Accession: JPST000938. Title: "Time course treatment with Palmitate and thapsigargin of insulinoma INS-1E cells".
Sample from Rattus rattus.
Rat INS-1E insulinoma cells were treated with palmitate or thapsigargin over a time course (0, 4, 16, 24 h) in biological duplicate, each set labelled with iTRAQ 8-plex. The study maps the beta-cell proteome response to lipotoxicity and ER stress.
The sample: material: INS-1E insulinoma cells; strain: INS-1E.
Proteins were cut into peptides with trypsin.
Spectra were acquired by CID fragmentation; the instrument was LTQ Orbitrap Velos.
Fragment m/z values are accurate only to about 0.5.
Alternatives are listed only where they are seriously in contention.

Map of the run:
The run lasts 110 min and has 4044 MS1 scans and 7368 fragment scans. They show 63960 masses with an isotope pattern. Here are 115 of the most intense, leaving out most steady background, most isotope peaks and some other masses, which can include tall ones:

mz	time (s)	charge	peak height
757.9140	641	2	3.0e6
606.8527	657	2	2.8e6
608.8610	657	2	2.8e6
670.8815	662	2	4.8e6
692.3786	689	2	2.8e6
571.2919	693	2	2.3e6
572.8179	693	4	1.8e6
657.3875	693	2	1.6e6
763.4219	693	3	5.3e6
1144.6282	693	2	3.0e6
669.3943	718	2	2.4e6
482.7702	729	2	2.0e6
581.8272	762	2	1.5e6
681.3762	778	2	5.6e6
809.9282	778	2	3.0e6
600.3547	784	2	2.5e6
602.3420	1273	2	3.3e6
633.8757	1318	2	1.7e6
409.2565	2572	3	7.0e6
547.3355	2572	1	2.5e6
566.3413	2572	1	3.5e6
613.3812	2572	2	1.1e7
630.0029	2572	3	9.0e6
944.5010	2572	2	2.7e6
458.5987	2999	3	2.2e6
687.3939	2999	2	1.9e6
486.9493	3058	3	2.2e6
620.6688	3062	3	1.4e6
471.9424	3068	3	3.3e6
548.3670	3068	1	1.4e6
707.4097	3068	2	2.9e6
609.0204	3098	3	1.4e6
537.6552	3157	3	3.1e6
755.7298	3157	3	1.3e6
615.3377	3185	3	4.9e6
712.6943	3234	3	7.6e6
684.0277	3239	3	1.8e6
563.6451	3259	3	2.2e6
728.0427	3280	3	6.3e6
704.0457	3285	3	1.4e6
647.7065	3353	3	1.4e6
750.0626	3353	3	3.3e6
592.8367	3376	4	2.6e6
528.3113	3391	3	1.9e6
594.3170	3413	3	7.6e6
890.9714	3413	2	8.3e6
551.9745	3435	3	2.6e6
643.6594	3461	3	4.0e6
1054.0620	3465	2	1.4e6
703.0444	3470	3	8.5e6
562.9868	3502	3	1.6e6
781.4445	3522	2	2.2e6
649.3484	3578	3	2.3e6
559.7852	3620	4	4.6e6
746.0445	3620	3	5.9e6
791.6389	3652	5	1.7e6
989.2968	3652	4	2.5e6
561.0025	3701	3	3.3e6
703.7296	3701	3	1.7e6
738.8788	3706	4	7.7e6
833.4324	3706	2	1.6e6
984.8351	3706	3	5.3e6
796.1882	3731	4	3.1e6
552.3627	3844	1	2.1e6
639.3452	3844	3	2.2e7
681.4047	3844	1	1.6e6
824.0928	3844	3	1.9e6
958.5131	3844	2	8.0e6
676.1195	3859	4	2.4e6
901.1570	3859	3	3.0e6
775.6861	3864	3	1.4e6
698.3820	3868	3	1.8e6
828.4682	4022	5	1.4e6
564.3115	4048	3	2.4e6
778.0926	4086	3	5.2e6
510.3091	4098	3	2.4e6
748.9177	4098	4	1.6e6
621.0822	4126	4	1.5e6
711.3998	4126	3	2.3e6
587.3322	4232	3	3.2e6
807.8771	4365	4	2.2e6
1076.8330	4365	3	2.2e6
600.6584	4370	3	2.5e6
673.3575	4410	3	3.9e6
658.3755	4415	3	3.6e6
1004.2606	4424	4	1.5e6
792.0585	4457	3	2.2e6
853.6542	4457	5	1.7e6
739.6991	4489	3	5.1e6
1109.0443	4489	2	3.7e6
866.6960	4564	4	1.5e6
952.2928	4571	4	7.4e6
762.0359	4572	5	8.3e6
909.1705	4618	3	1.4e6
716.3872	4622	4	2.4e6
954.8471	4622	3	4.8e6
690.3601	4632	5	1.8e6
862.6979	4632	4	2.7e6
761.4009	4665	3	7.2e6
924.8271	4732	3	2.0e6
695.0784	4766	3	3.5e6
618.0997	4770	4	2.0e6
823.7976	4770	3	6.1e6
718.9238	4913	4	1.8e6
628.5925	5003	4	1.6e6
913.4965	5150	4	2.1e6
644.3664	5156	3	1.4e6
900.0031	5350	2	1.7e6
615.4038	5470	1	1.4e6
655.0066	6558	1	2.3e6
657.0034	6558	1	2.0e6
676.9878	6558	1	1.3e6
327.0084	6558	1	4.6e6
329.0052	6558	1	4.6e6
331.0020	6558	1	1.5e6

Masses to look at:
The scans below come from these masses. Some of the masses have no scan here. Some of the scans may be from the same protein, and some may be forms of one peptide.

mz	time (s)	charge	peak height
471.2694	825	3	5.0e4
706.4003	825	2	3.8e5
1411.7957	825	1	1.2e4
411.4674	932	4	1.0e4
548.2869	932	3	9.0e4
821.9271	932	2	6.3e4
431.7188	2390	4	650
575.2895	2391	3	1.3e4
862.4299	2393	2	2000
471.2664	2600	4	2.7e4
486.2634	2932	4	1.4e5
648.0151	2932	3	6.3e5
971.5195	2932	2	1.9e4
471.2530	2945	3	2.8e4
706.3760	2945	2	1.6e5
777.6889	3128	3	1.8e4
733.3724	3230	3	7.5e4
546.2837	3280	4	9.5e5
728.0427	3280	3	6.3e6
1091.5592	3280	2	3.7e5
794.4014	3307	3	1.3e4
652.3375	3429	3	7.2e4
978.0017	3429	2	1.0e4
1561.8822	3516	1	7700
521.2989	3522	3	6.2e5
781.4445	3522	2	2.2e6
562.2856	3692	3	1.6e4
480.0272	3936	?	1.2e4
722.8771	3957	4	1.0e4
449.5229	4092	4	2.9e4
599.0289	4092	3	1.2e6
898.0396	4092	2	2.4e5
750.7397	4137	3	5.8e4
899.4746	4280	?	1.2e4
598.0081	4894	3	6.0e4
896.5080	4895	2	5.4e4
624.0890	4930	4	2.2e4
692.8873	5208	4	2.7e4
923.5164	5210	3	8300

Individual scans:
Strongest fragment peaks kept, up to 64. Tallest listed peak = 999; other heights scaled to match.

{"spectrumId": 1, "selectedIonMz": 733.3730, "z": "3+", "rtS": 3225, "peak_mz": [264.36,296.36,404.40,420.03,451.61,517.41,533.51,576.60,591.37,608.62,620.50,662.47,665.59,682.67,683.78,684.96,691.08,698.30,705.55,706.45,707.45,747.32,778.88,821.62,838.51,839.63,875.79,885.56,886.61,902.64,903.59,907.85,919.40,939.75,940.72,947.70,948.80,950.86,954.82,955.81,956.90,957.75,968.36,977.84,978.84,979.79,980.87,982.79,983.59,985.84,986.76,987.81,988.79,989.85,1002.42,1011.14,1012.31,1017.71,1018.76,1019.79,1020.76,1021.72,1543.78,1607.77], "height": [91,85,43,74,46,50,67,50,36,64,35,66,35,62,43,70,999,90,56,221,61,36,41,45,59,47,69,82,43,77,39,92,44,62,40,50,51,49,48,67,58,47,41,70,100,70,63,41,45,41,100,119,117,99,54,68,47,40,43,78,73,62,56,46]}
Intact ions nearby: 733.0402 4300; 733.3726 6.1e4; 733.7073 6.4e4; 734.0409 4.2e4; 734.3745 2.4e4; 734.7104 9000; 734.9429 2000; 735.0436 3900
Possible sequences:
#1 (+304.21)-GAEEM(+31.99)ETVIPVDIM(+15.99)RR 0.40
#2 other 0.60
Protein: Parkinson disease protein 7 homolog (Park7, O88767, Rattus norvegicus), if the peptide is right
Ion assignments:
296.36 → y4^2+
591.37 → y4
608.62 → y10^2+
691.08 → b4
706.45 → y5
707.45 → y5 iso1
885.56 → y7-NH3
886.61 → y7-NH3 iso1
902.64 → y7
903.59 → y7 iso1
983.59 → b6
1607.77 → b12

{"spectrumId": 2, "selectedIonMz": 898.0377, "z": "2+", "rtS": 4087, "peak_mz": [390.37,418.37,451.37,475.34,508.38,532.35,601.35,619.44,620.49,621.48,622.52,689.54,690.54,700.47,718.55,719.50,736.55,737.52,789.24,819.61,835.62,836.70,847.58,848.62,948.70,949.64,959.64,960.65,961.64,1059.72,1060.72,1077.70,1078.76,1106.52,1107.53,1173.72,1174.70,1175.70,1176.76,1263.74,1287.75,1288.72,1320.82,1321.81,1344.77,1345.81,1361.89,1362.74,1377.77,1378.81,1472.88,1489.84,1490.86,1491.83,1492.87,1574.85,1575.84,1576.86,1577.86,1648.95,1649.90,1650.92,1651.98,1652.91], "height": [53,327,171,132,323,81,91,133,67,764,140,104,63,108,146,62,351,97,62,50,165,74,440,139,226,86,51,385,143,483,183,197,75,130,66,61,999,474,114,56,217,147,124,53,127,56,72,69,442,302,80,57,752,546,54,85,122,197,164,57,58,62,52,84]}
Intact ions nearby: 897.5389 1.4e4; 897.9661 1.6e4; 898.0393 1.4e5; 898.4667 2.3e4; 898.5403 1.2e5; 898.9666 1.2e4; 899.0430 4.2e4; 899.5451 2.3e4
Possible sequences:
#1 (+304.21)-LGGSVELVDIGK(+304.21) 0.99
Protein: Cytosolic non-specific dipeptidase (Cndp2, Q6Q0N1, Rattus norvegicus)
Ion assignments:
390.37 → a1
418.37 → b1
451.37 → y1
475.34 → b2
508.38 → y2
532.35 → b3
601.35 → b4-H2O
619.44 → b4
620.49 → b4 iso1
621.48 → y3
622.52 → y3 iso1
689.54 → y11^2+
700.47 → b5-H2O
718.55 → b5
736.55 → y4
737.52 → y4 iso1
819.61 → a6
835.62 → y5
836.70 → y5 iso1
847.58 → b6
848.62 → b6 iso1
948.70 → y6
949.64 → y6 iso1
960.65 → b7
961.64 → b7 iso1
1059.72 → b8
1077.70 → y7
1078.76 → y7 iso1
1174.70 → b9
1175.70 → b9 iso1
1176.76 → y8
1263.74 → y9
1287.75 → b10
1288.72 → b10 iso1
1320.82 → y10
1321.81 → y10 iso1
1344.77 → b11
1345.81 → b11 iso1
1377.77 → y11
1378.81 → y11 iso1

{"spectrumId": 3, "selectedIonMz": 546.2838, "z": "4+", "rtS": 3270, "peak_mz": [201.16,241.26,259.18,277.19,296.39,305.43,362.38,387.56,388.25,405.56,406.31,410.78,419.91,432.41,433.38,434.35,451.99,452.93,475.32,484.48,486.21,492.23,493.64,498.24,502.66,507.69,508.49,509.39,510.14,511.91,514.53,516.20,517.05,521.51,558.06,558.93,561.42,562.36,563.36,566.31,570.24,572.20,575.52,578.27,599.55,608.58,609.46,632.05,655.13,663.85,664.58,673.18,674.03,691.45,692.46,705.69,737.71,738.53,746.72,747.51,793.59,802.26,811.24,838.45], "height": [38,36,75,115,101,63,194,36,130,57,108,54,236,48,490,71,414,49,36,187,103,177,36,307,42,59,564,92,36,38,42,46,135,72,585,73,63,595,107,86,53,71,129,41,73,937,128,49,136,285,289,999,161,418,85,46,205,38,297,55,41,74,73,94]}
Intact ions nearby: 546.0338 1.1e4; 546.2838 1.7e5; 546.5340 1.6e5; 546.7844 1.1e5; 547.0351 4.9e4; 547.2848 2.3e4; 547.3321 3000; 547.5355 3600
Possible sequences:
#1 (+304.21)-GAEEM(+15.99)ETVIPVDIM(+15.99)RR 0.99
Protein: Parkinson disease protein 7 homolog (Park7, O88767, Rattus norvegicus)
Ion assignments:
296.39 → y4^2+
362.38 → b1
406.31 → y10^3+
433.38 → b2
434.35 → b2 iso1
451.99 → y7^2+
484.48 → b6^2+
498.24 → y12^3+
508.49 → y8^2+
558.06 → y9^2+
562.36 → b3
563.36 → b3 iso1
575.52 → b8-H2O^2+
608.58 → y10^2+
673.18 → y11^2+
691.45 → b4
692.46 → b4 iso1
746.72 → y12^2+
811.24 → y13^2+
838.45 → b5

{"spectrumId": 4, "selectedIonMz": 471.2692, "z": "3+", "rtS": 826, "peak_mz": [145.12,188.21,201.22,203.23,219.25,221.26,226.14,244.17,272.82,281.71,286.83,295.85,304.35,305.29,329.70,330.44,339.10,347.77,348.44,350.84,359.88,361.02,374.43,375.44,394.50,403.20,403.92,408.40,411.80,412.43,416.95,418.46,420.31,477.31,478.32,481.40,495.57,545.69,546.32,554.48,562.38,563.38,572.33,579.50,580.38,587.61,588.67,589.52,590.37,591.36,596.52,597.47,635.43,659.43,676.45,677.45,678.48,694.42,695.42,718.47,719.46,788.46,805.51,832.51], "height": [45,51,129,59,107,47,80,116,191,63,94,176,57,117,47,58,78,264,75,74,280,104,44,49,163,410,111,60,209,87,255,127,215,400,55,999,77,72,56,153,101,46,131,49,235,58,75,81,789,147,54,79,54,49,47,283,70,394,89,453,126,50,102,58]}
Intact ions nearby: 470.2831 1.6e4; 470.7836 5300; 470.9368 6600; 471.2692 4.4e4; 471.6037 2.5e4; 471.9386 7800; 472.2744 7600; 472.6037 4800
Possible sequences:
#1 (+304.21)-DGLQNEK(+304.21) 0.99
Protein: Hydroxymethylglutaryl-CoA lyase, mitochondrial (Hmgcl, P97519, Rattus norvegicus) (or a close relative)
Ion assignments:
295.85 → b3^2+
347.77 → y3^2+
359.88 → b4^2+
411.80 → y4^2+
416.95 → b5^2+
420.31 → b1
477.31 → b2
478.32 → b2 iso1
481.40 → b6^2+
562.38 → a3 or y2-H2O
572.33 → b3-H2O
580.38 → y2
590.37 → b3
591.36 → b3 iso1
676.45 → y3-H2O
677.45 → y3-NH3
678.48 → y3-NH3 iso1
694.42 → y3
695.42 → y3 iso1
718.47 → b4
719.46 → b4 iso1
805.51 → y4-NH3
832.51 → b5

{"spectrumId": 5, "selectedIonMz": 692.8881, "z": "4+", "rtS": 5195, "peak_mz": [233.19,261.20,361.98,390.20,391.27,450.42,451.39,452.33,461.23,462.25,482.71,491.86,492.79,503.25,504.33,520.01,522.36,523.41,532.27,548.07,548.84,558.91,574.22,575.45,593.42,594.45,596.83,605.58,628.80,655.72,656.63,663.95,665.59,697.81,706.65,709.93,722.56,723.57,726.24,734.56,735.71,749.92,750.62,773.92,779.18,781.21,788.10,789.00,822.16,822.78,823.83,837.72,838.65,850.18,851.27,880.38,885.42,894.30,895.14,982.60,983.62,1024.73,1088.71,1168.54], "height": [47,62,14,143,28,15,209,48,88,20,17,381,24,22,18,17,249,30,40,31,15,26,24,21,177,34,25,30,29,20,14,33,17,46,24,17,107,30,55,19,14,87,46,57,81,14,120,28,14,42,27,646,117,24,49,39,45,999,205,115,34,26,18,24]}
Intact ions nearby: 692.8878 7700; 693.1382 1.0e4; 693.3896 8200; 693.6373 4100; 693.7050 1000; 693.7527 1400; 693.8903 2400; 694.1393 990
Possible sequences:
#1 (+304.21)-LVEDIGHELTYVLPYEAAK(+304.21) 0.99
Protein: P-type phospholipid transporter (Abca1, A0A8I5ZLK5, Rattus norvegicus)
Ion assignments:
390.20 → a1
451.39 → y1
452.33 → y1 iso1
491.86 → y6^2+
522.36 → y2
523.41 → y2 iso1
593.42 → y3
594.45 → y3 iso1
706.65 → b10^2+
722.56 → y4
723.57 → y4 iso1
779.18 → b11-H2O^2+
788.10 → b11^2+
837.72 → b12^2+
894.30 → b13^2+
982.60 → y6
983.62 → y6 iso1

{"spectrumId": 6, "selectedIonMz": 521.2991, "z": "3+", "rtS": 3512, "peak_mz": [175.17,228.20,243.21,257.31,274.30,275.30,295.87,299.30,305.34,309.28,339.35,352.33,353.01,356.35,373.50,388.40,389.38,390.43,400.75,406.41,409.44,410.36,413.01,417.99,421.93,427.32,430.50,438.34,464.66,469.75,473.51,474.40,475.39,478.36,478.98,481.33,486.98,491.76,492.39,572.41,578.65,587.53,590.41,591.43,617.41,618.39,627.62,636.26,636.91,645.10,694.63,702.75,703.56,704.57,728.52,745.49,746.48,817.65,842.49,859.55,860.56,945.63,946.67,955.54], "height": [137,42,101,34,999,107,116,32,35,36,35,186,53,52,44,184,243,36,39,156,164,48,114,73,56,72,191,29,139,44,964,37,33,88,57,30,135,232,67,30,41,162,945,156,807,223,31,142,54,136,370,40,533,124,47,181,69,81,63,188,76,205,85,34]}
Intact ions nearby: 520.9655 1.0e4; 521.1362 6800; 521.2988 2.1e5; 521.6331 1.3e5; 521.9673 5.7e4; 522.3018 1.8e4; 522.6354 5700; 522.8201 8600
Possible sequences:
#1 (+304.21)-TIALNQVEDVR 0.99
Protein: Mitochondrial import inner membrane translocase subunit TIM50 (Timm50, D3ZJX5, Rattus norvegicus)
Ion assignments:
175.17 → y1
257.31 → y2-NH3
274.30 → y2
295.87 → b3^2+
309.28 → y5^2+
352.33 → b4^2+
373.50 → y6^2+
389.38 → y3
390.43 → y3 iso1
406.41 → b1
409.44 → b5^2+
430.50 → y7^2+
473.51 → b6^2+
486.98 → y8^2+
572.41 → b3-H2O
587.53 → b8^2+
590.41 → b3
591.43 → b3 iso1
617.41 → y5
618.39 → y5 iso1
645.10 → b9^2+
694.63 → b10^2+
703.56 → b4
704.57 → b4 iso1
745.49 → y6
746.48 → y6 iso1
817.65 → b5
842.49 → y7-NH3
859.55 → y7
860.56 → y7 iso1
945.63 → b6
946.67 → b6 iso1
955.54 → y8-NH3

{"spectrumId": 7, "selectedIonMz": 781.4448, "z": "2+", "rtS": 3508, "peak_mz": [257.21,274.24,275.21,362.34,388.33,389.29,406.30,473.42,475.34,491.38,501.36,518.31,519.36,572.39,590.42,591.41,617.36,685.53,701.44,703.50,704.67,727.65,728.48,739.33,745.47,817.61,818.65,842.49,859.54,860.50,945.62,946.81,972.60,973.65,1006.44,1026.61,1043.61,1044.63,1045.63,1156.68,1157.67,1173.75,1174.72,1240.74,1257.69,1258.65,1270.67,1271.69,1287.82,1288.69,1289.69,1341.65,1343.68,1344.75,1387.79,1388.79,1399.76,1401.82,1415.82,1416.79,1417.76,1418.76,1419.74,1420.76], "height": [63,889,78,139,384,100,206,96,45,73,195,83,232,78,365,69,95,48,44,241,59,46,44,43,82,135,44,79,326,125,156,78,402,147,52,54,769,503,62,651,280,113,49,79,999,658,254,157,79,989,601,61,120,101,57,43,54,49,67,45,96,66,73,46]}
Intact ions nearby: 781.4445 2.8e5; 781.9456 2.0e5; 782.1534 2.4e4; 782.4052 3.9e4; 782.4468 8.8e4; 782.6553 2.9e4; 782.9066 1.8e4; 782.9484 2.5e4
The same neutral mass as scan 6, in a different charge state and at about the same time. Recurring here: scan 6's b4, b5, b6, y2, y3, y5, y6 and y7.
Possible sequences:
#1 (+304.21)-TIALNQVEDVR 0.99
Protein: Mitochondrial import inner membrane translocase subunit TIM50 (Timm50, D3ZJX5, Rattus norvegicus)
Ion assignments:
257.21 → y2-NH3
274.24 → y2
389.29 → y3
406.30 → b1
491.38 → a2
501.36 → b2-H2O
518.31 → y4
519.36 → b2
572.39 → b3-H2O
590.42 → b3
591.41 → b3 iso1
617.36 → y5
685.53 → b4-H2O
703.50 → b4
704.67 → b4 iso1
745.47 → y6
817.61 → b5
818.65 → b5 iso1
842.49 → y7-NH3
859.54 → y7
860.50 → y7 iso1
945.62 → b6
946.81 → b6 iso1
972.60 → y8
973.65 → y8 iso1
1043.61 → y9
1156.68 → y10
1157.67 → y10 iso1
1173.75 → b8
1174.72 → b8 iso1
1270.67 → b9-H2O
1288.69 → b9
1289.69 → b9 iso1
1387.79 → b10
1388.79 → b10 iso1

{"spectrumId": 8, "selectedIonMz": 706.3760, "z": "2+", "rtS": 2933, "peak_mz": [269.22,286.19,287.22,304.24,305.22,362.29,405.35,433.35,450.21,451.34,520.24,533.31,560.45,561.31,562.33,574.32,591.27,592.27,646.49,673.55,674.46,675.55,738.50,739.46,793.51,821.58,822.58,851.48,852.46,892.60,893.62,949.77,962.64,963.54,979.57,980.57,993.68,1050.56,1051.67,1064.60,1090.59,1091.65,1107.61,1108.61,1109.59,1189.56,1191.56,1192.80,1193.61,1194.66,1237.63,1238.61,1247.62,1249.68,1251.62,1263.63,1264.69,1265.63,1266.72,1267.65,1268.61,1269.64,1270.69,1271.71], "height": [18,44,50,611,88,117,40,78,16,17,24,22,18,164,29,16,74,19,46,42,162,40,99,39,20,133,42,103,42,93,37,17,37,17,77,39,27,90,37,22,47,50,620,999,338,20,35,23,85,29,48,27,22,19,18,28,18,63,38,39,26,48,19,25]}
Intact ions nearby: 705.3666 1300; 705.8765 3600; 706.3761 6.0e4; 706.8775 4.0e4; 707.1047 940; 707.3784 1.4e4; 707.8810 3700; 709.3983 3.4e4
Possible sequences:
#1 (+304.21)-GAQLFATDER 0.99
Protein: tRNA N6-adenosine threonylcarbamoyltransferase (Osgep, Q9WVS2, Rattus norvegicus)
Ion assignments:
286.19 → y2-H2O
304.24 → y2
362.29 → b1
405.35 → a2
433.35 → b2
520.24 → y4
533.31 → a3
561.31 → b3
562.33 → b3 iso1
591.27 → y5
592.27 → y5 iso1
646.49 → a4
674.46 → b4
675.55 → b4 iso1
738.50 → y6
739.46 → y6 iso1
793.51 → a5
821.58 → b5
822.58 → b5 iso1
851.48 → y7
852.46 → y7 iso1
892.60 → b6
893.62 → b6 iso1
979.57 → y8
980.57 → y8 iso1
993.68 → b7
1050.56 → y9
1051.67 → y9 iso1
1090.59 → b8-H2O
1091.65 → b8-NH3
1108.61 → b8
1109.59 → b8 iso1
1237.63 → b9
1238.61 → b9 iso1

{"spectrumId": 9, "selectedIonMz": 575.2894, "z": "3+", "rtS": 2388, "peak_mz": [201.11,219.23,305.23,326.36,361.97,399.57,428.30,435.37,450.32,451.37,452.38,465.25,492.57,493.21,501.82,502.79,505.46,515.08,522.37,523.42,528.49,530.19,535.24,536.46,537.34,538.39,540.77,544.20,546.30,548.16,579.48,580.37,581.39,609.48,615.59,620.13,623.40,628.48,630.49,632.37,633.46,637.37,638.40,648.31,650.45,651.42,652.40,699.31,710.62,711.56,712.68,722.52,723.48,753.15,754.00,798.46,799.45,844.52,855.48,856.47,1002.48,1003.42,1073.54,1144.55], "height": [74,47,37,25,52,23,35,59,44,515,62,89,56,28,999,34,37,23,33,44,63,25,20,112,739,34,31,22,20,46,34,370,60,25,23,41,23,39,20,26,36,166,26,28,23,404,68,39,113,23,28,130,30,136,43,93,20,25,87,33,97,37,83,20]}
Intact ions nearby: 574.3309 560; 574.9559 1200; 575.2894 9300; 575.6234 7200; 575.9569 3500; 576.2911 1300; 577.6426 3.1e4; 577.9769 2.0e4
Possible sequences:
#1 (+304.21)-C(+57.02)ADFGM(+15.99)AAEK(+304.21) 0.99
Protein: Propionyl-CoA carboxylase beta chain, mitochondrial (Pccb, P07633, Rattus norvegicus)
Ion assignments:
428.30 → b5^2+
435.37 → y5^2+
451.37 → y1
452.38 → y1 iso1
465.25 → b1
501.82 → b6^2+
536.46 → b2
537.34 → y7^2+ or b7^2+
580.37 → y2
581.39 → y2 iso1
623.40 → a3
630.49 → y9^2+
637.37 → b9^2+
651.42 → y3
652.40 → y3 iso1
722.52 → y4
723.48 → y4 iso1
798.46 → b4
799.45 → b4 iso1
855.48 → b5
856.47 → b5 iso1
1002.48 → b6
1003.42 → b6 iso1
1073.54 → b7 or y7
1144.55 → b8

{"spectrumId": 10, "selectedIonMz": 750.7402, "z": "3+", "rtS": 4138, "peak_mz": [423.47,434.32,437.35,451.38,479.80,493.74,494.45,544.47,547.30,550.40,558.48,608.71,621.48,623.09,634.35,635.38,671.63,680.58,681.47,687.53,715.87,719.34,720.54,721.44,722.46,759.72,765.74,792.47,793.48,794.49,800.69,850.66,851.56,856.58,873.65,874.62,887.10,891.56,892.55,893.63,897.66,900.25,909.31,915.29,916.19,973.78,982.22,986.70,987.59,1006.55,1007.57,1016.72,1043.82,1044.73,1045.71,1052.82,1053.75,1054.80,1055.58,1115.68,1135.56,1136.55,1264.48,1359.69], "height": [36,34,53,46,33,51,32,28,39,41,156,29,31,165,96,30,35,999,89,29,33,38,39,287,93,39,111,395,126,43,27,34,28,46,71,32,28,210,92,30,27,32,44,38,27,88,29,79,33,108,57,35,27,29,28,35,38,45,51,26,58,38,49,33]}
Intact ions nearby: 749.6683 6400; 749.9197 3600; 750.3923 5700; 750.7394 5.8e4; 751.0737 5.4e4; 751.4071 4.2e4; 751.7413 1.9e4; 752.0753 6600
Possible sequences:
#1 (+304.21)-ERLGLIEEDVASSC(+57.02)VLR 0.99
Protein: Serine/arginine repetitive matrix 2 (Srrm2, A0A8I6A2Y2, Rattus norvegicus)
Ion assignments:
434.32 → b1
547.30 → y4
558.48 → b7^2+
623.09 → b8^2+
634.35 → y5
635.38 → y5 iso1
680.58 → b9^2+
721.44 → y6
722.46 → y6 iso1
765.74 → b11^2+
792.47 → y7
793.48 → y7 iso1
856.58 → b5-NH3
873.65 → b5
874.62 → b5 iso1
891.56 → y8
892.55 → y8 iso1
973.78 → b15-NH3^2+
982.22 → b15^2+
986.70 → b6
987.59 → b6 iso1
1006.55 → y9
1007.57 → y9 iso1
1115.68 → b7
1135.56 → y10
1136.55 → y10 iso1

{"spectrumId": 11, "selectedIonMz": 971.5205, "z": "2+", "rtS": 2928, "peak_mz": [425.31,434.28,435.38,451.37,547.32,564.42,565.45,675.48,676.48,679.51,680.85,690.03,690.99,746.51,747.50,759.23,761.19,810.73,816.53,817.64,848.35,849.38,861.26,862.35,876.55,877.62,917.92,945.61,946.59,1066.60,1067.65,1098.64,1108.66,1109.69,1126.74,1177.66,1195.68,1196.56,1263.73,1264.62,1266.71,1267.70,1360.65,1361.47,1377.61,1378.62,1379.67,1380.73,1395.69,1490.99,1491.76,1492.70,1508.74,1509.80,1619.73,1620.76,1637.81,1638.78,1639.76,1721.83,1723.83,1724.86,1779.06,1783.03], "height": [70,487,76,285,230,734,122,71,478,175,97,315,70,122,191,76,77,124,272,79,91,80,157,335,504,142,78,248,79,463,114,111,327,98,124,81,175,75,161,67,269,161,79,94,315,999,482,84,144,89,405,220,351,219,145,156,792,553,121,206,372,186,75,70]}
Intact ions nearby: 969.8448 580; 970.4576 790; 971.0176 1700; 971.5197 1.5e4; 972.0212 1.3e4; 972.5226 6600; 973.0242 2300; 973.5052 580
Possible sequences:
#1 (+304.21)-ELEAESYHDIK(+304.21) 0.99
Protein: Spectrin beta chain (Sptbn1, A6JQC5, Rattus norvegicus)
Ion assignments:
434.28 → b1
435.38 → b1 iso1
451.37 → y1
547.32 → b2
564.42 → y2
565.45 → y2 iso1
676.48 → b3
679.51 → y3
690.03 → b9^2+
747.50 → b4
816.53 → y4
817.64 → y4 iso1
876.55 → b5
877.62 → b5 iso1
945.61 → b6-H2O
946.59 → b6-H2O iso1
1066.60 → y6
1067.65 → y6 iso1
1098.64 → a7
1108.66 → b7-H2O
1109.69 → b7-H2O iso1
1126.74 → b7
1177.66 → y7-H2O
1195.68 → y7
1196.56 → y7 iso1
1263.73 → b8
1264.62 → b8 iso1
1266.71 → y8
1267.70 → y8 iso1
1360.65 → b9-H2O
1378.62 → b9
1379.67 → b9 iso1
1395.69 → y9
1491.76 → b10
1492.70 → b10 iso1
1508.74 → y10
1509.80 → y10 iso1

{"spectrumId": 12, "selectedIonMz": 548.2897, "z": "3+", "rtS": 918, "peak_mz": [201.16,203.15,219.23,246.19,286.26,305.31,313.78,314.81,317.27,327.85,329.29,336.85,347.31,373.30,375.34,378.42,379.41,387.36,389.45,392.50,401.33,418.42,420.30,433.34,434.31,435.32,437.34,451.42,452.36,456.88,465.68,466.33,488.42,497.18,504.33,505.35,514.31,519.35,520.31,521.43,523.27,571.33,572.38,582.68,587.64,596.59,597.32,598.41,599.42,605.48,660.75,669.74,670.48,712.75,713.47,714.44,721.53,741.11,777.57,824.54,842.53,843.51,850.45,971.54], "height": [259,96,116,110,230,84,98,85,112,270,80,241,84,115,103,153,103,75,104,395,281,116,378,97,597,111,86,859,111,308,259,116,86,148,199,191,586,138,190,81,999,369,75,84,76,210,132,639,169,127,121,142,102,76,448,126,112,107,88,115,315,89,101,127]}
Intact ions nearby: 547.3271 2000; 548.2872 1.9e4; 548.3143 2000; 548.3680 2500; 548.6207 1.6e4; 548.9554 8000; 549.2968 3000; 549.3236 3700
Possible sequences:
#1 (+304.21)-EHTEEDFK(+304.21) 0.99
Protein: Mitochondrial ribosomal protein L48 (Mrpl48, A0ABK0LPD6, Rattus norvegicus)
Ion assignments:
286.26 → b2^2+
336.85 → b3^2+
392.50 → b4-H2O^2+
401.33 → b4^2+
433.34 → y1-H2O
434.31 → b1
435.32 → b1 iso1
451.42 → y1
452.36 → y1 iso1
456.88 → b5-H2O^2+
465.68 → b5^2+
514.31 → b6-H2O^2+
523.27 → b6^2+
571.33 → b2
572.38 → b2 iso1
587.64 → b7-H2O^2+
598.41 → y2
599.42 → y2 iso1
605.48 → y7^2+
713.47 → y3
714.44 → y3 iso1
842.53 → y4
843.51 → y4 iso1
971.54 → y5

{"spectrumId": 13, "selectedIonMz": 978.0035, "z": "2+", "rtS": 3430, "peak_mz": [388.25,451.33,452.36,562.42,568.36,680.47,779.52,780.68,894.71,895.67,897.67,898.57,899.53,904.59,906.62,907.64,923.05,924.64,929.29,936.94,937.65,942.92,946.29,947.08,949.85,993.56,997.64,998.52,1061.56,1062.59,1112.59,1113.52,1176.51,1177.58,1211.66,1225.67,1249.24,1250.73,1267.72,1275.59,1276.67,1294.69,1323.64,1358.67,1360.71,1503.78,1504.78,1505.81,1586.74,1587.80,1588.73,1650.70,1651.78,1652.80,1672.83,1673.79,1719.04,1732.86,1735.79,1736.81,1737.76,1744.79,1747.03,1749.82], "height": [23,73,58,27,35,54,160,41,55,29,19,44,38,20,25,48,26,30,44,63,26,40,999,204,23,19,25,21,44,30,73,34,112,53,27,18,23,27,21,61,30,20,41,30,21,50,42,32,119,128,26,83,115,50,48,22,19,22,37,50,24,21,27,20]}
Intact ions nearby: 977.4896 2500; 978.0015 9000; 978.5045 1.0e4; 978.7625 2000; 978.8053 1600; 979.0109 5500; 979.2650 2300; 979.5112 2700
Possible sequences:
#1 (+304.21)-M(+15.99)YW(+31.99)EVDVTQK(+304.21) 0.85
#2 other 0.15
Protein: E3 ubiquitin-protein ligase TRIM21 (Trim21, D4ACF2, Rattus norvegicus)
Ion assignments:
451.33 → y1
562.42 → y2-NH3
680.47 → y3
779.52 → y4
780.68 → y4 iso1
993.56 → y6
1061.56 → b5
1062.59 → b5 iso1
1176.51 → b6
1177.58 → b6 iso1
1275.59 → b7
1276.67 → b7 iso1
1323.64 → y8-NH3
1358.67 → b8-H2O
1503.78 → y9

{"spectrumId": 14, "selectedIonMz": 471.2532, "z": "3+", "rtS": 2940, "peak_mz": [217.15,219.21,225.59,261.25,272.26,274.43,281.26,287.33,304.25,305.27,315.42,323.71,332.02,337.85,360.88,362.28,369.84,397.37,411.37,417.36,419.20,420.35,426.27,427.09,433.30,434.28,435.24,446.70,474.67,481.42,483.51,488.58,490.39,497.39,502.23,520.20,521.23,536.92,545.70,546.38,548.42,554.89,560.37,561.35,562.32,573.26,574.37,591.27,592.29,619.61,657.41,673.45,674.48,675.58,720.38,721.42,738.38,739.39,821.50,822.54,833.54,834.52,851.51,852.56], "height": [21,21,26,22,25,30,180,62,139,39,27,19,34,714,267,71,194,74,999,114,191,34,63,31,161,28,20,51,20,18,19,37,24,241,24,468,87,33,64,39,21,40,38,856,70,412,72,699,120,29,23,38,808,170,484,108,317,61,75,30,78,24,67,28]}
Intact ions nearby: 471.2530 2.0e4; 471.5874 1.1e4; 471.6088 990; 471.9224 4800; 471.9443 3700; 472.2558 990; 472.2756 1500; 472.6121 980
The same neutral mass as scan 8, at another charge and at about the same time. Recurring here: scan 8's b3, b4, b5, y2, y4, y5, y6 and y7.
Possible sequences:
#1 (+304.21)-GAQLFATDER 0.99
Protein: tRNA N6-adenosine threonylcarbamoyltransferase (Osgep, Q9WVS2, Rattus norvegicus)
Ion assignments:
281.26 → b3^2+
304.25 → y2
337.85 → b4^2+
360.88 → y6-H2O^2+
362.28 → b1
369.84 → y6^2+
411.37 → b5^2+
417.36 → y7-H2O^2+
419.20 → y3
420.35 → y3 iso1
426.27 → y7^2+
433.30 → b2
434.28 → b2 iso1
490.39 → y8^2+
497.39 → b7^2+
502.23 → y4-H2O
520.20 → y4
521.23 → y4 iso1
561.35 → b3
562.32 → b3 iso1
591.27 → y5
592.29 → y5 iso1
657.41 → b4-NH3
674.48 → b4
675.58 → b4 iso1
738.38 → y6
739.39 → y6 iso1
821.50 → b5
822.54 → b5 iso1
851.51 → y7
852.56 → y7 iso1

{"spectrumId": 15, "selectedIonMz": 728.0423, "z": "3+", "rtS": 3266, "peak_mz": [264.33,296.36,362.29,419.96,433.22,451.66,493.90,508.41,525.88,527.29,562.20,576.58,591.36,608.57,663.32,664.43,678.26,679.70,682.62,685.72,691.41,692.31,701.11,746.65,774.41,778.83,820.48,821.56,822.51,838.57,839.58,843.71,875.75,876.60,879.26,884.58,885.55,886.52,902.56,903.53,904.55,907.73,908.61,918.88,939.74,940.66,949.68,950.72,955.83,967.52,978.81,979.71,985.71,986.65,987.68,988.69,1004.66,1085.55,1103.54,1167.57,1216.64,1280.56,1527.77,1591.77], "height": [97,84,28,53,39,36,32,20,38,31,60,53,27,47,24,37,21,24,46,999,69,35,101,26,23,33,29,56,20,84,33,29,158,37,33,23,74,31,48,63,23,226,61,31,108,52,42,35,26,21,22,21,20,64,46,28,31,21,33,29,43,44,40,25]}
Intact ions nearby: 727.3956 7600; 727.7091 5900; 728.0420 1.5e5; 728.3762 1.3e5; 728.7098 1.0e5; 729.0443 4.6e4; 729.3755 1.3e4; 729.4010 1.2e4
The same neutral mass as scan 3, at another charge and at about the same time. Recurring here: scan 3's b1, b2, b4, b5, y4^2+, y10^2+ and y12^2+.
Possible sequences:
#1 (+304.21)-GAEEM(+15.99)ETVIPVDIM(+15.99)RR 0.99
Protein: Parkinson disease protein 7 homolog (Park7, O88767, Rattus norvegicus)
Ion assignments:
296.36 → y4^2+
362.29 → b1
433.22 → b2
591.36 → y4
608.57 → y10^2+
691.41 → b4
692.31 → b4 iso1
746.65 → y12^2+
820.48 → b5-H2O
838.57 → b5
839.58 → b5 iso1
875.75 → y14^2+
884.58 → y7-H2O
885.55 → y7-NH3
886.52 → y7-NH3 iso1
902.56 → y7
967.52 → b6
1004.66 → b15^2+
1167.57 → b8
1280.56 → b9
1591.77 → b12

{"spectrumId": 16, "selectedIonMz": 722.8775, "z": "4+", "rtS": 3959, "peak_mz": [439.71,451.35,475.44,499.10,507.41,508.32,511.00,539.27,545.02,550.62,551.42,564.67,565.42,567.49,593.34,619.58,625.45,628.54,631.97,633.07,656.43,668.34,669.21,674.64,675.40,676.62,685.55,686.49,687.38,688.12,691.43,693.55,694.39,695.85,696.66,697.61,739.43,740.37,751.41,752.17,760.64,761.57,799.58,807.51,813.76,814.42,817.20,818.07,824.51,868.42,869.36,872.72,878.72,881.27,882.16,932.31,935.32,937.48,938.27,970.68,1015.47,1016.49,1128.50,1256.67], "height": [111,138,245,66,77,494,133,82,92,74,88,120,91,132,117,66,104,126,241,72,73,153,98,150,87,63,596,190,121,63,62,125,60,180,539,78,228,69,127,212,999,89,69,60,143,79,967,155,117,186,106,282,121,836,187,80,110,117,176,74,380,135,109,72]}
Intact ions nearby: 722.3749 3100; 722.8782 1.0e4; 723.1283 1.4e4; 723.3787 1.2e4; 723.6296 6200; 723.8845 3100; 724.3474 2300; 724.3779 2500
Possible sequences:
#1 (+304.21)-SM(+15.99)EAEM(+15.99)IQLQEELAAAERAK(+304.21) 0.99
Protein: Myosin-9 (Myh9, Q62812, Rattus norvegicus)
Ion assignments:
451.35 → y1
475.44 → y6^2+
507.41 → y11^3+
508.32 → b6^2+
511.00 → y7^2+
539.27 → b2
567.49 → y8^2+
631.97 → y9^2+
668.34 → b3
674.64 → y15^3+
685.55 → b9^2+
696.66 → y10^2+
739.43 → b4
760.64 → y11^2+
807.51 → y4
817.20 → y12^2+
868.42 → b5
869.36 → b5 iso1
878.72 → b12^2+ or y5
881.27 → y13^2+
935.32 → b13^2+
937.48 → y14^2+
970.68 → b14^2+
1015.47 → b6
1016.49 → b6 iso1
1128.50 → b7
1256.67 → b8

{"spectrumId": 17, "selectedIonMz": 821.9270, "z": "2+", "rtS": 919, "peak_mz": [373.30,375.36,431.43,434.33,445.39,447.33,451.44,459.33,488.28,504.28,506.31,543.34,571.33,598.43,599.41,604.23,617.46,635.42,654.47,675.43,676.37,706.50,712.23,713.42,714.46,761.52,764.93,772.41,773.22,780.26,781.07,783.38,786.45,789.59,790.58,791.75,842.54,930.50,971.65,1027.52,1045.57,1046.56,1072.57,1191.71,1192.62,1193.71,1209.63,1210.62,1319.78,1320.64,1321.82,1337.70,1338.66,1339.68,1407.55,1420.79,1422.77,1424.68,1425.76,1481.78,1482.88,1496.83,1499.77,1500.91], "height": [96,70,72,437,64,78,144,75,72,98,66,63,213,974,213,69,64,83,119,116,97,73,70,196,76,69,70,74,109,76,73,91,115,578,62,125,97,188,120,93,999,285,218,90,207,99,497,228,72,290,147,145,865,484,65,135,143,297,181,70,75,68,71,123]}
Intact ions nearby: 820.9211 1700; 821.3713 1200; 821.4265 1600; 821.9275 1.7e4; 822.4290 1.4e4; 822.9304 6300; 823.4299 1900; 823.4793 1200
The same neutral mass as scan 12, in a different charge state and at about the same time. Recurring here: scan 12's b1, b2, y1, y2, y3, y4 and y5.
Possible sequences:
#1 (+304.21)-EHTEEDFK(+304.21) 0.99
Protein: Mitochondrial ribosomal protein L48 (Mrpl48, A0ABK0LPD6, Rattus norvegicus)
Ion assignments:
434.33 → b1
451.44 → y1
543.34 → a2
571.33 → b2
598.43 → y2
599.41 → y2 iso1
654.47 → b3-H2O
713.42 → y3
714.46 → y3 iso1
783.38 → b4-H2O
842.54 → y4
930.50 → b5
971.65 → y5
1027.52 → b6-H2O
1045.57 → b6
1046.56 → b6 iso1
1072.57 → y6
1191.71 → y7-H2O
1192.62 → b7
1193.71 → b7 iso1
1209.63 → y7
1210.62 → y7 iso1

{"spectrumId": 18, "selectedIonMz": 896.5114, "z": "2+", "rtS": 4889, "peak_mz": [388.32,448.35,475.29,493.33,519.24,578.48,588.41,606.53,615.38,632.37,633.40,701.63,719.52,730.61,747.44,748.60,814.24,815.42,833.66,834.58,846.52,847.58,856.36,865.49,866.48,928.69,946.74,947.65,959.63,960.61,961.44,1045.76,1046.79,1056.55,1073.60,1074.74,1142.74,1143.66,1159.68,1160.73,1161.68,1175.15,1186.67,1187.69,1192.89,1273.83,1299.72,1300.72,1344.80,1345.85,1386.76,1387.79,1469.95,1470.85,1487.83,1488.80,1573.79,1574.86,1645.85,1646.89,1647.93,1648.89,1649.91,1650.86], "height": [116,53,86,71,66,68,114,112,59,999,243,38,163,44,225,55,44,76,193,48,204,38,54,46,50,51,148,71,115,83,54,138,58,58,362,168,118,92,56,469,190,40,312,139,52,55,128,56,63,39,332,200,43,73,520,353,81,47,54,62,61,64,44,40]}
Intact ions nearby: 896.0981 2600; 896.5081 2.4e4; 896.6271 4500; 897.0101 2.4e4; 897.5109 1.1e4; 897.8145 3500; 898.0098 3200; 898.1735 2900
Possible sequences:
#1 (+304.21)-TSLLNLVDLAGSER 0.99
Protein: Kinesin-like protein KIF15 (Kif15, Q7TSP2, Rattus norvegicus)
Ion assignments:
448.35 → y4
475.29 → b2-H2O
493.33 → b2
519.24 → y5
578.48 → a3
588.41 → b3-H2O
606.53 → b3
615.38 → y6-NH3
632.37 → y6
633.40 → y6 iso1
701.63 → b4-H2O
719.52 → b4
747.44 → y7
748.60 → y7 iso1
815.42 → b5-H2O
833.66 → b5
834.58 → b5 iso1
846.52 → y8
847.58 → y8 iso1
928.69 → b6-H2O
946.74 → b6
947.65 → b6 iso1
959.63 → y9
960.61 → y9 iso1
1045.76 → b7
1046.79 → b7 iso1
1056.55 → y10-NH3
1073.60 → y10
1074.74 → y10 iso1
1142.74 → b8-H2O
1160.73 → b8
1161.68 → b8 iso1
1186.67 → y11
1187.69 → y11 iso1
1273.83 → b9
1299.72 → y12
1300.72 → y12 iso1
1344.80 → b10
1345.85 → b10 iso1
1386.76 → y13
1387.79 → y13 iso1
1470.85 → b12-H2O

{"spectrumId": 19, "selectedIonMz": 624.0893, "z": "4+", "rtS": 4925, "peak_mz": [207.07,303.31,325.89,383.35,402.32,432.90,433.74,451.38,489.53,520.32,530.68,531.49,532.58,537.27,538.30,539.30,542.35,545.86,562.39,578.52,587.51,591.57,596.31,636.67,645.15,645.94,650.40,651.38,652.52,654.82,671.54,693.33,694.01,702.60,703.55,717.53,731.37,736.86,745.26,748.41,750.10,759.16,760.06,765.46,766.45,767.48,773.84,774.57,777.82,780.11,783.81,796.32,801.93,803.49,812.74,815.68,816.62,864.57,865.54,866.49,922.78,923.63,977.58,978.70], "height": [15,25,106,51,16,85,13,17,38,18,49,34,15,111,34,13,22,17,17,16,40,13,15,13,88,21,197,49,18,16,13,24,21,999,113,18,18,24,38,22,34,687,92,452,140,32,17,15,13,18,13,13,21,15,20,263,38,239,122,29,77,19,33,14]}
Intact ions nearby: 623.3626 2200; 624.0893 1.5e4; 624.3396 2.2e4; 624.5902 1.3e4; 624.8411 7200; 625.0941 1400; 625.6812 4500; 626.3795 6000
Possible sequences:
#1 (+304.21)-TRLQQELDDLLVDLD(-18.01)HQR 0.85
#2 other 0.15
Protein: Myosin-9 (Myh9, Q62812, Rattus norvegicus)
Ion assignments:
303.31 → y2
325.89 → y5^2+
383.35 → y6^2+
432.90 → y7^2+
489.53 → y8^2+
537.27 → y4
538.30 → y4 iso1
587.51 → b7^2+
645.15 → b8^2+ or y16^3+
650.40 → y5
651.38 → y5 iso1
702.60 → b9^2+
748.41 → y6-NH3
750.10 → b10-H2O^2+
759.16 → b10^2+
765.46 → y6
766.45 → y6 iso1
815.68 → b11^2+
864.57 → y7
865.54 → y7 iso1
922.78 → b13^2+
977.58 → y8
978.70 → y8 iso1

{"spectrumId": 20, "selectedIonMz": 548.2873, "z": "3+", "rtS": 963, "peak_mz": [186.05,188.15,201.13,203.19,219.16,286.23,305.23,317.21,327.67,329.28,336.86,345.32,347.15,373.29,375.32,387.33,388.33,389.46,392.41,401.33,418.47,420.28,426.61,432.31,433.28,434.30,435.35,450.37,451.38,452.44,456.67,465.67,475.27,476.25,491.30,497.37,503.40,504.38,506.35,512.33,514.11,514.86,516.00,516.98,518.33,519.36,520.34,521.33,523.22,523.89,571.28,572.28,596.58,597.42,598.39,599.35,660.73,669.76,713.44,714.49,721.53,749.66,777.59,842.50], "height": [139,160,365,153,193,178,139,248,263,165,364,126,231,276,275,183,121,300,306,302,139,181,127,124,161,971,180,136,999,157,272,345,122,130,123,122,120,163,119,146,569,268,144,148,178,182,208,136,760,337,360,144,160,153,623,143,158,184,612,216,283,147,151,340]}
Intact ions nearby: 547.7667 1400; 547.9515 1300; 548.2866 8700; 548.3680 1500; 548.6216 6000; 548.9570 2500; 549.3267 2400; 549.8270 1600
Same neutral mass as scan 17, at another charge. Recurring here: that scan's b1, b2, y1, y2, y3 and y4.
Possible sequences:
#1 (+304.21)-EHTEEDFK(+304.21) 0.99
Protein: Mitochondrial ribosomal protein L48 (Mrpl48, A0ABK0LPD6, Rattus norvegicus)
Ion assignments:
286.23 → b2^2+
336.86 → b3^2+
392.41 → b4-H2O^2+
401.33 → b4^2+
434.30 → b1
435.35 → b1 iso1
451.38 → y1
452.44 → y1 iso1
465.67 → b5^2+
523.22 → b6^2+
571.28 → b2
572.28 → b2 iso1
598.39 → y2
599.35 → y2 iso1
713.44 → y3
714.49 → y3 iso1
842.50 → y4

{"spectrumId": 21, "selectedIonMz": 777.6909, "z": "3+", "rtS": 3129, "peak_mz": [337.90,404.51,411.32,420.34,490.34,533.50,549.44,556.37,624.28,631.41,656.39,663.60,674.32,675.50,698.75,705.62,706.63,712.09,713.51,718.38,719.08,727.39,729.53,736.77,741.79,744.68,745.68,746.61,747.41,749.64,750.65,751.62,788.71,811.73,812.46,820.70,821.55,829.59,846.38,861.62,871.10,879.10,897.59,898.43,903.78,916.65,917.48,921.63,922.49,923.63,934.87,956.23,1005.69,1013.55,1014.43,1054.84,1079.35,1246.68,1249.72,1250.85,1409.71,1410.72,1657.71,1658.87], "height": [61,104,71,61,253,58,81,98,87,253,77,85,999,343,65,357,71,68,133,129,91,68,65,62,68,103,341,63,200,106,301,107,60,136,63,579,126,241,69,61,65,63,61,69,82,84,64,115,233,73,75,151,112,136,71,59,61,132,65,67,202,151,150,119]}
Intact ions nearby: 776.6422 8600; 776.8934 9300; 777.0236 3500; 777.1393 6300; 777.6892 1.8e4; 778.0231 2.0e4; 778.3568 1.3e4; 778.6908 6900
Possible sequences:
#1 (+304.21)-VGYYETDNYTM(+15.99)PSPAM(+15.99)R 0.99
Protein: Fatty-acid amide hydrolase 1 (Faah, P97612, Rattus norvegicus)
Ion assignments:
337.90 → y6^2+
411.32 → y7^2+
490.34 → y4
624.28 → b8^2+ or b3
656.39 → y6-H2O
674.32 → y6
675.50 → y6 iso1
705.62 → b9^2+
820.70 → b11-H2O^2+
829.59 → b11^2+
916.65 → b5
921.63 → b13^2+
922.49 → y8
923.63 → y8 iso1
1005.69 → b15^2+
1079.35 → b16^2+
1246.68 → b8
1409.71 → b9
1410.72 → b9 iso1
1657.71 → b11
1658.87 → b11 iso1

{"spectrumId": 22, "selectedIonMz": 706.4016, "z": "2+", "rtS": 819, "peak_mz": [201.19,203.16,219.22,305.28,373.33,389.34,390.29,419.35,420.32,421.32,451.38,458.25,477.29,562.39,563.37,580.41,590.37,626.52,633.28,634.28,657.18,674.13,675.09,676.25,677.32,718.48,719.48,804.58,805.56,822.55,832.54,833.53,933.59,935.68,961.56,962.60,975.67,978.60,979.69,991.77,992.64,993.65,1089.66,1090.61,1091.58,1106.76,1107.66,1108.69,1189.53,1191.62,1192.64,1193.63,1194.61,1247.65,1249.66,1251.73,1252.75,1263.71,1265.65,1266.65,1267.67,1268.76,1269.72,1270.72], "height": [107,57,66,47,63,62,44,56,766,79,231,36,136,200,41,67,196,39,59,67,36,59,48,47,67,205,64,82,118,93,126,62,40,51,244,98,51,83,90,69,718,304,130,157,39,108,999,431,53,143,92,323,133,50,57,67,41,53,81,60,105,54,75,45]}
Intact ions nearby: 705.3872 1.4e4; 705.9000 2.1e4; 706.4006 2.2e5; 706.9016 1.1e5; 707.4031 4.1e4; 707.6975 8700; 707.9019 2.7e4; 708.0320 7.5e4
Same neutral mass as scan 4, at another charge and at about the same time. Recurring here: that scan's b1, b2, b3, b4, b5 and y2.
Possible sequences:
#1 (+304.21)-DGLQNEK(+304.21) 0.98
Protein: Hydroxymethylglutaryl-CoA lyase, mitochondrial (Hmgcl, P97519, Rattus norvegicus) (or a close relative)
Ion assignments:
420.32 → b1
421.32 → b1 iso1
451.38 → y1
477.29 → b2
562.39 → a3 or y2-H2O
580.41 → y2
590.37 → b3
718.48 → b4
719.48 → b4 iso1
804.58 → y4-H2O or a5
805.56 → y4-NH3
822.55 → y4
832.54 → b5
833.53 → b5 iso1
933.59 → a6
935.68 → y5
961.56 → b6
962.60 → b6 iso1
975.67 → y6-NH3
992.64 → y6
993.65 → y6 iso1

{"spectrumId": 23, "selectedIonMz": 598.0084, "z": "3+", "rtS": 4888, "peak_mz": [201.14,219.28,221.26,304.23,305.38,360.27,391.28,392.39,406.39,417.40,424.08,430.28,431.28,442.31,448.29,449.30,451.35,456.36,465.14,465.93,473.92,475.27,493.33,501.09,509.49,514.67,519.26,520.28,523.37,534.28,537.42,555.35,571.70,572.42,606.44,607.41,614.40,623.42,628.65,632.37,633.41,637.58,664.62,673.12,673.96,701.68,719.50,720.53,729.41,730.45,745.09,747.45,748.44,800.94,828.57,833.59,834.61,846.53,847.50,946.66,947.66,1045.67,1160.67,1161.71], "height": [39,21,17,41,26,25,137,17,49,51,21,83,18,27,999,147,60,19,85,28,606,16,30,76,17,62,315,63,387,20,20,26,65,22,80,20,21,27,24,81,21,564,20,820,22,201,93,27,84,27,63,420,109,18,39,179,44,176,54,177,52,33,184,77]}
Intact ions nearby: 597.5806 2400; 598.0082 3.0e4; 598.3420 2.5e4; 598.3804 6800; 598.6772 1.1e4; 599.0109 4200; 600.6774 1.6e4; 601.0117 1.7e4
Same neutral mass as scan 18, in a different charge state and at about the same time. Recurring here: that scan's b6, b7, b8, y4, y5, y6, y7 and y8.
Possible sequences:
#1 (+304.21)-TSLLNLVDLAGSER 0.99
Protein: Kinesin-like protein KIF15 (Kif15, Q7TSP2, Rattus norvegicus)
Ion assignments:
304.23 → y2
391.28 → y3
392.39 → y3 iso1
406.39 → b1
430.28 → y4-H2O
448.29 → y4
449.30 → y4 iso1
473.92 → b6^2+
493.33 → b2
519.26 → y5
520.28 → y5 iso1
523.37 → b7^2+
537.42 → y10^2+
606.44 → b3
607.41 → b3 iso1
614.40 → y6-H2O
632.37 → y6
633.41 → y6 iso1
637.58 → b9^2+
673.12 → b10^2+
701.68 → b11^2+
719.50 → b4
720.53 → b4 iso1
729.41 → y7-H2O
745.09 → b12^2+
747.45 → y7
748.44 → y7 iso1
833.59 → b5
834.61 → b5 iso1
846.53 → y8
847.50 → y8 iso1
946.66 → b6
947.66 → b6 iso1
1045.67 → b7
1160.67 → b8
1161.71 → b8 iso1

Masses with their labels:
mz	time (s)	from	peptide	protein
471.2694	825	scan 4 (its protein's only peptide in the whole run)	(+304.21)-DGLQNEK(+304.21)	Hmgcl (or a close relative) (rests on one peptide)
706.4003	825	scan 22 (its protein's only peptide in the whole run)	(+304.21)-DGLQNEK(+304.21)	Hmgcl (or a close relative) (rests on one peptide)
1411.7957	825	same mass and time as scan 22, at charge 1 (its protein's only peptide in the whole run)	(+304.21)-DGLQNEK(+304.21)	Hmgcl (or a close relative) (rests on one peptide)
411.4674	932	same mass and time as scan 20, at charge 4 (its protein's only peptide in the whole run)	(+304.21)-EHTEEDFK(+304.21)	Mrpl48 (rests on one peptide)
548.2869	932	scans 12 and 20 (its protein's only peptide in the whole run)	(+304.21)-EHTEEDFK(+304.21)	Mrpl48 (rests on one peptide)
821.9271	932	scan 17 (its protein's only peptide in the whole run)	(+304.21)-EHTEEDFK(+304.21)	Mrpl48 (rests on one peptide)
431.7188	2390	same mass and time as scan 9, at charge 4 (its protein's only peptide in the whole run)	(+304.21)-C(+57.02)ADFGM(+15.99)AAEK(+304.21)	Pccb (rests on one peptide)
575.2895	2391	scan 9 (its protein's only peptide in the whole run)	(+304.21)-C(+57.02)ADFGM(+15.99)AAEK(+304.21)	Pccb (rests on one peptide)
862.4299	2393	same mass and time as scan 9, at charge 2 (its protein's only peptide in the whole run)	(+304.21)-C(+57.02)ADFGM(+15.99)AAEK(+304.21)	Pccb (rests on one peptide)
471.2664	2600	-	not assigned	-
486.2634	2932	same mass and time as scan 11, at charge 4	(+304.21)-ELEAESYHDIK(+304.21)	Sptbn1
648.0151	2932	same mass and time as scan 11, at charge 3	(+304.21)-ELEAESYHDIK(+304.21)	Sptbn1
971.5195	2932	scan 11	(+304.21)-ELEAESYHDIK(+304.21)	Sptbn1
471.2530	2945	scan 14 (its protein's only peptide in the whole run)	(+304.21)-GAQLFATDER	Osgep (rests on one peptide)
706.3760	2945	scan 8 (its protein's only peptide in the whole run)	(+304.21)-GAQLFATDER	Osgep (rests on one peptide)
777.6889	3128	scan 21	(+304.21)-VGYYETDNYTM(+15.99)PSPAM(+15.99)R	Faah
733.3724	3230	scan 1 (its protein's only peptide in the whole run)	(+304.21)-GAEEM(+31.99)ETVIPVDIM(+15.99)RR (only a guess)	Park7, if the peptide is right (rests on one peptide)
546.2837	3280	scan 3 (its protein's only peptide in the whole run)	(+304.21)-GAEEM(+15.99)ETVIPVDIM(+15.99)RR	Park7 (rests on one peptide)
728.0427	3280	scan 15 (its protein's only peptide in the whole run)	(+304.21)-GAEEM(+15.99)ETVIPVDIM(+15.99)RR	Park7 (rests on one peptide)
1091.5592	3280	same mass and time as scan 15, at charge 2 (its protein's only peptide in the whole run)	(+304.21)-GAEEM(+15.99)ETVIPVDIM(+15.99)RR	Park7 (rests on one peptide)
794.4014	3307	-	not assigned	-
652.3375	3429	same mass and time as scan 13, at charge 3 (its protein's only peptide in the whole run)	(+304.21)-M(+15.99)YW(+31.99)EVDVTQK(+304.21)	Trim21 (rests on one peptide)
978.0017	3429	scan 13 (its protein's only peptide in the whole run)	(+304.21)-M(+15.99)YW(+31.99)EVDVTQK(+304.21)	Trim21 (rests on one peptide)
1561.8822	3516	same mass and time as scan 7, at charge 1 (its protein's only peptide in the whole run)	(+304.21)-TIALNQVEDVR	Timm50 (rests on one peptide)
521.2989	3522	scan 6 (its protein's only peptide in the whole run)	(+304.21)-TIALNQVEDVR	Timm50 (rests on one peptide)
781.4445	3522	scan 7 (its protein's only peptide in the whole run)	(+304.21)-TIALNQVEDVR	Timm50 (rests on one peptide)
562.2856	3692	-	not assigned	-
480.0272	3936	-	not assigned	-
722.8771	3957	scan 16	(+304.21)-SM(+15.99)EAEM(+15.99)IQLQEELAAAERAK(+304.21)	Myh9
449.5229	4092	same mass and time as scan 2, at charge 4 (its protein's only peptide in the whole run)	(+304.21)-LGGSVELVDIGK(+304.21)	Cndp2 (rests on one peptide)
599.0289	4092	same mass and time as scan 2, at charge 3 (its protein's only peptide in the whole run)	(+304.21)-LGGSVELVDIGK(+304.21)	Cndp2 (rests on one peptide)
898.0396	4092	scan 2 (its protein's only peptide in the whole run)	(+304.21)-LGGSVELVDIGK(+304.21)	Cndp2 (rests on one peptide)
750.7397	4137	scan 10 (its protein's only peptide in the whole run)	(+304.21)-ERLGLIEEDVASSC(+57.02)VLR	Srrm2 (rests on one peptide)
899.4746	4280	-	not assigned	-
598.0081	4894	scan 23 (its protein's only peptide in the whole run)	(+304.21)-TSLLNLVDLAGSER	Kif15 (rests on one peptide)
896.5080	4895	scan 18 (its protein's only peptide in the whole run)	(+304.21)-TSLLNLVDLAGSER	Kif15 (rests on one peptide)
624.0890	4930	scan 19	(+304.21)-TRLQQELDDLLVDLD(-18.01)HQR	Myh9
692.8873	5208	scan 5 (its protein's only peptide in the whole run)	(+304.21)-LVEDIGHELTYVLPYEAAK(+304.21)	Abca1 (rests on one peptide)
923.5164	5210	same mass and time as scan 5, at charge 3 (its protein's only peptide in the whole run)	(+304.21)-LVEDIGHELTYVLPYEAAK(+304.21)	Abca1 (rests on one peptide)

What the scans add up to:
- Scans 16 and 19: 2 peptides of Myosin-9 (Myh9, Q62812, Rattus norvegicus). These scans cover residues 1417-1434 and 1678-1697 of its 1961 residues.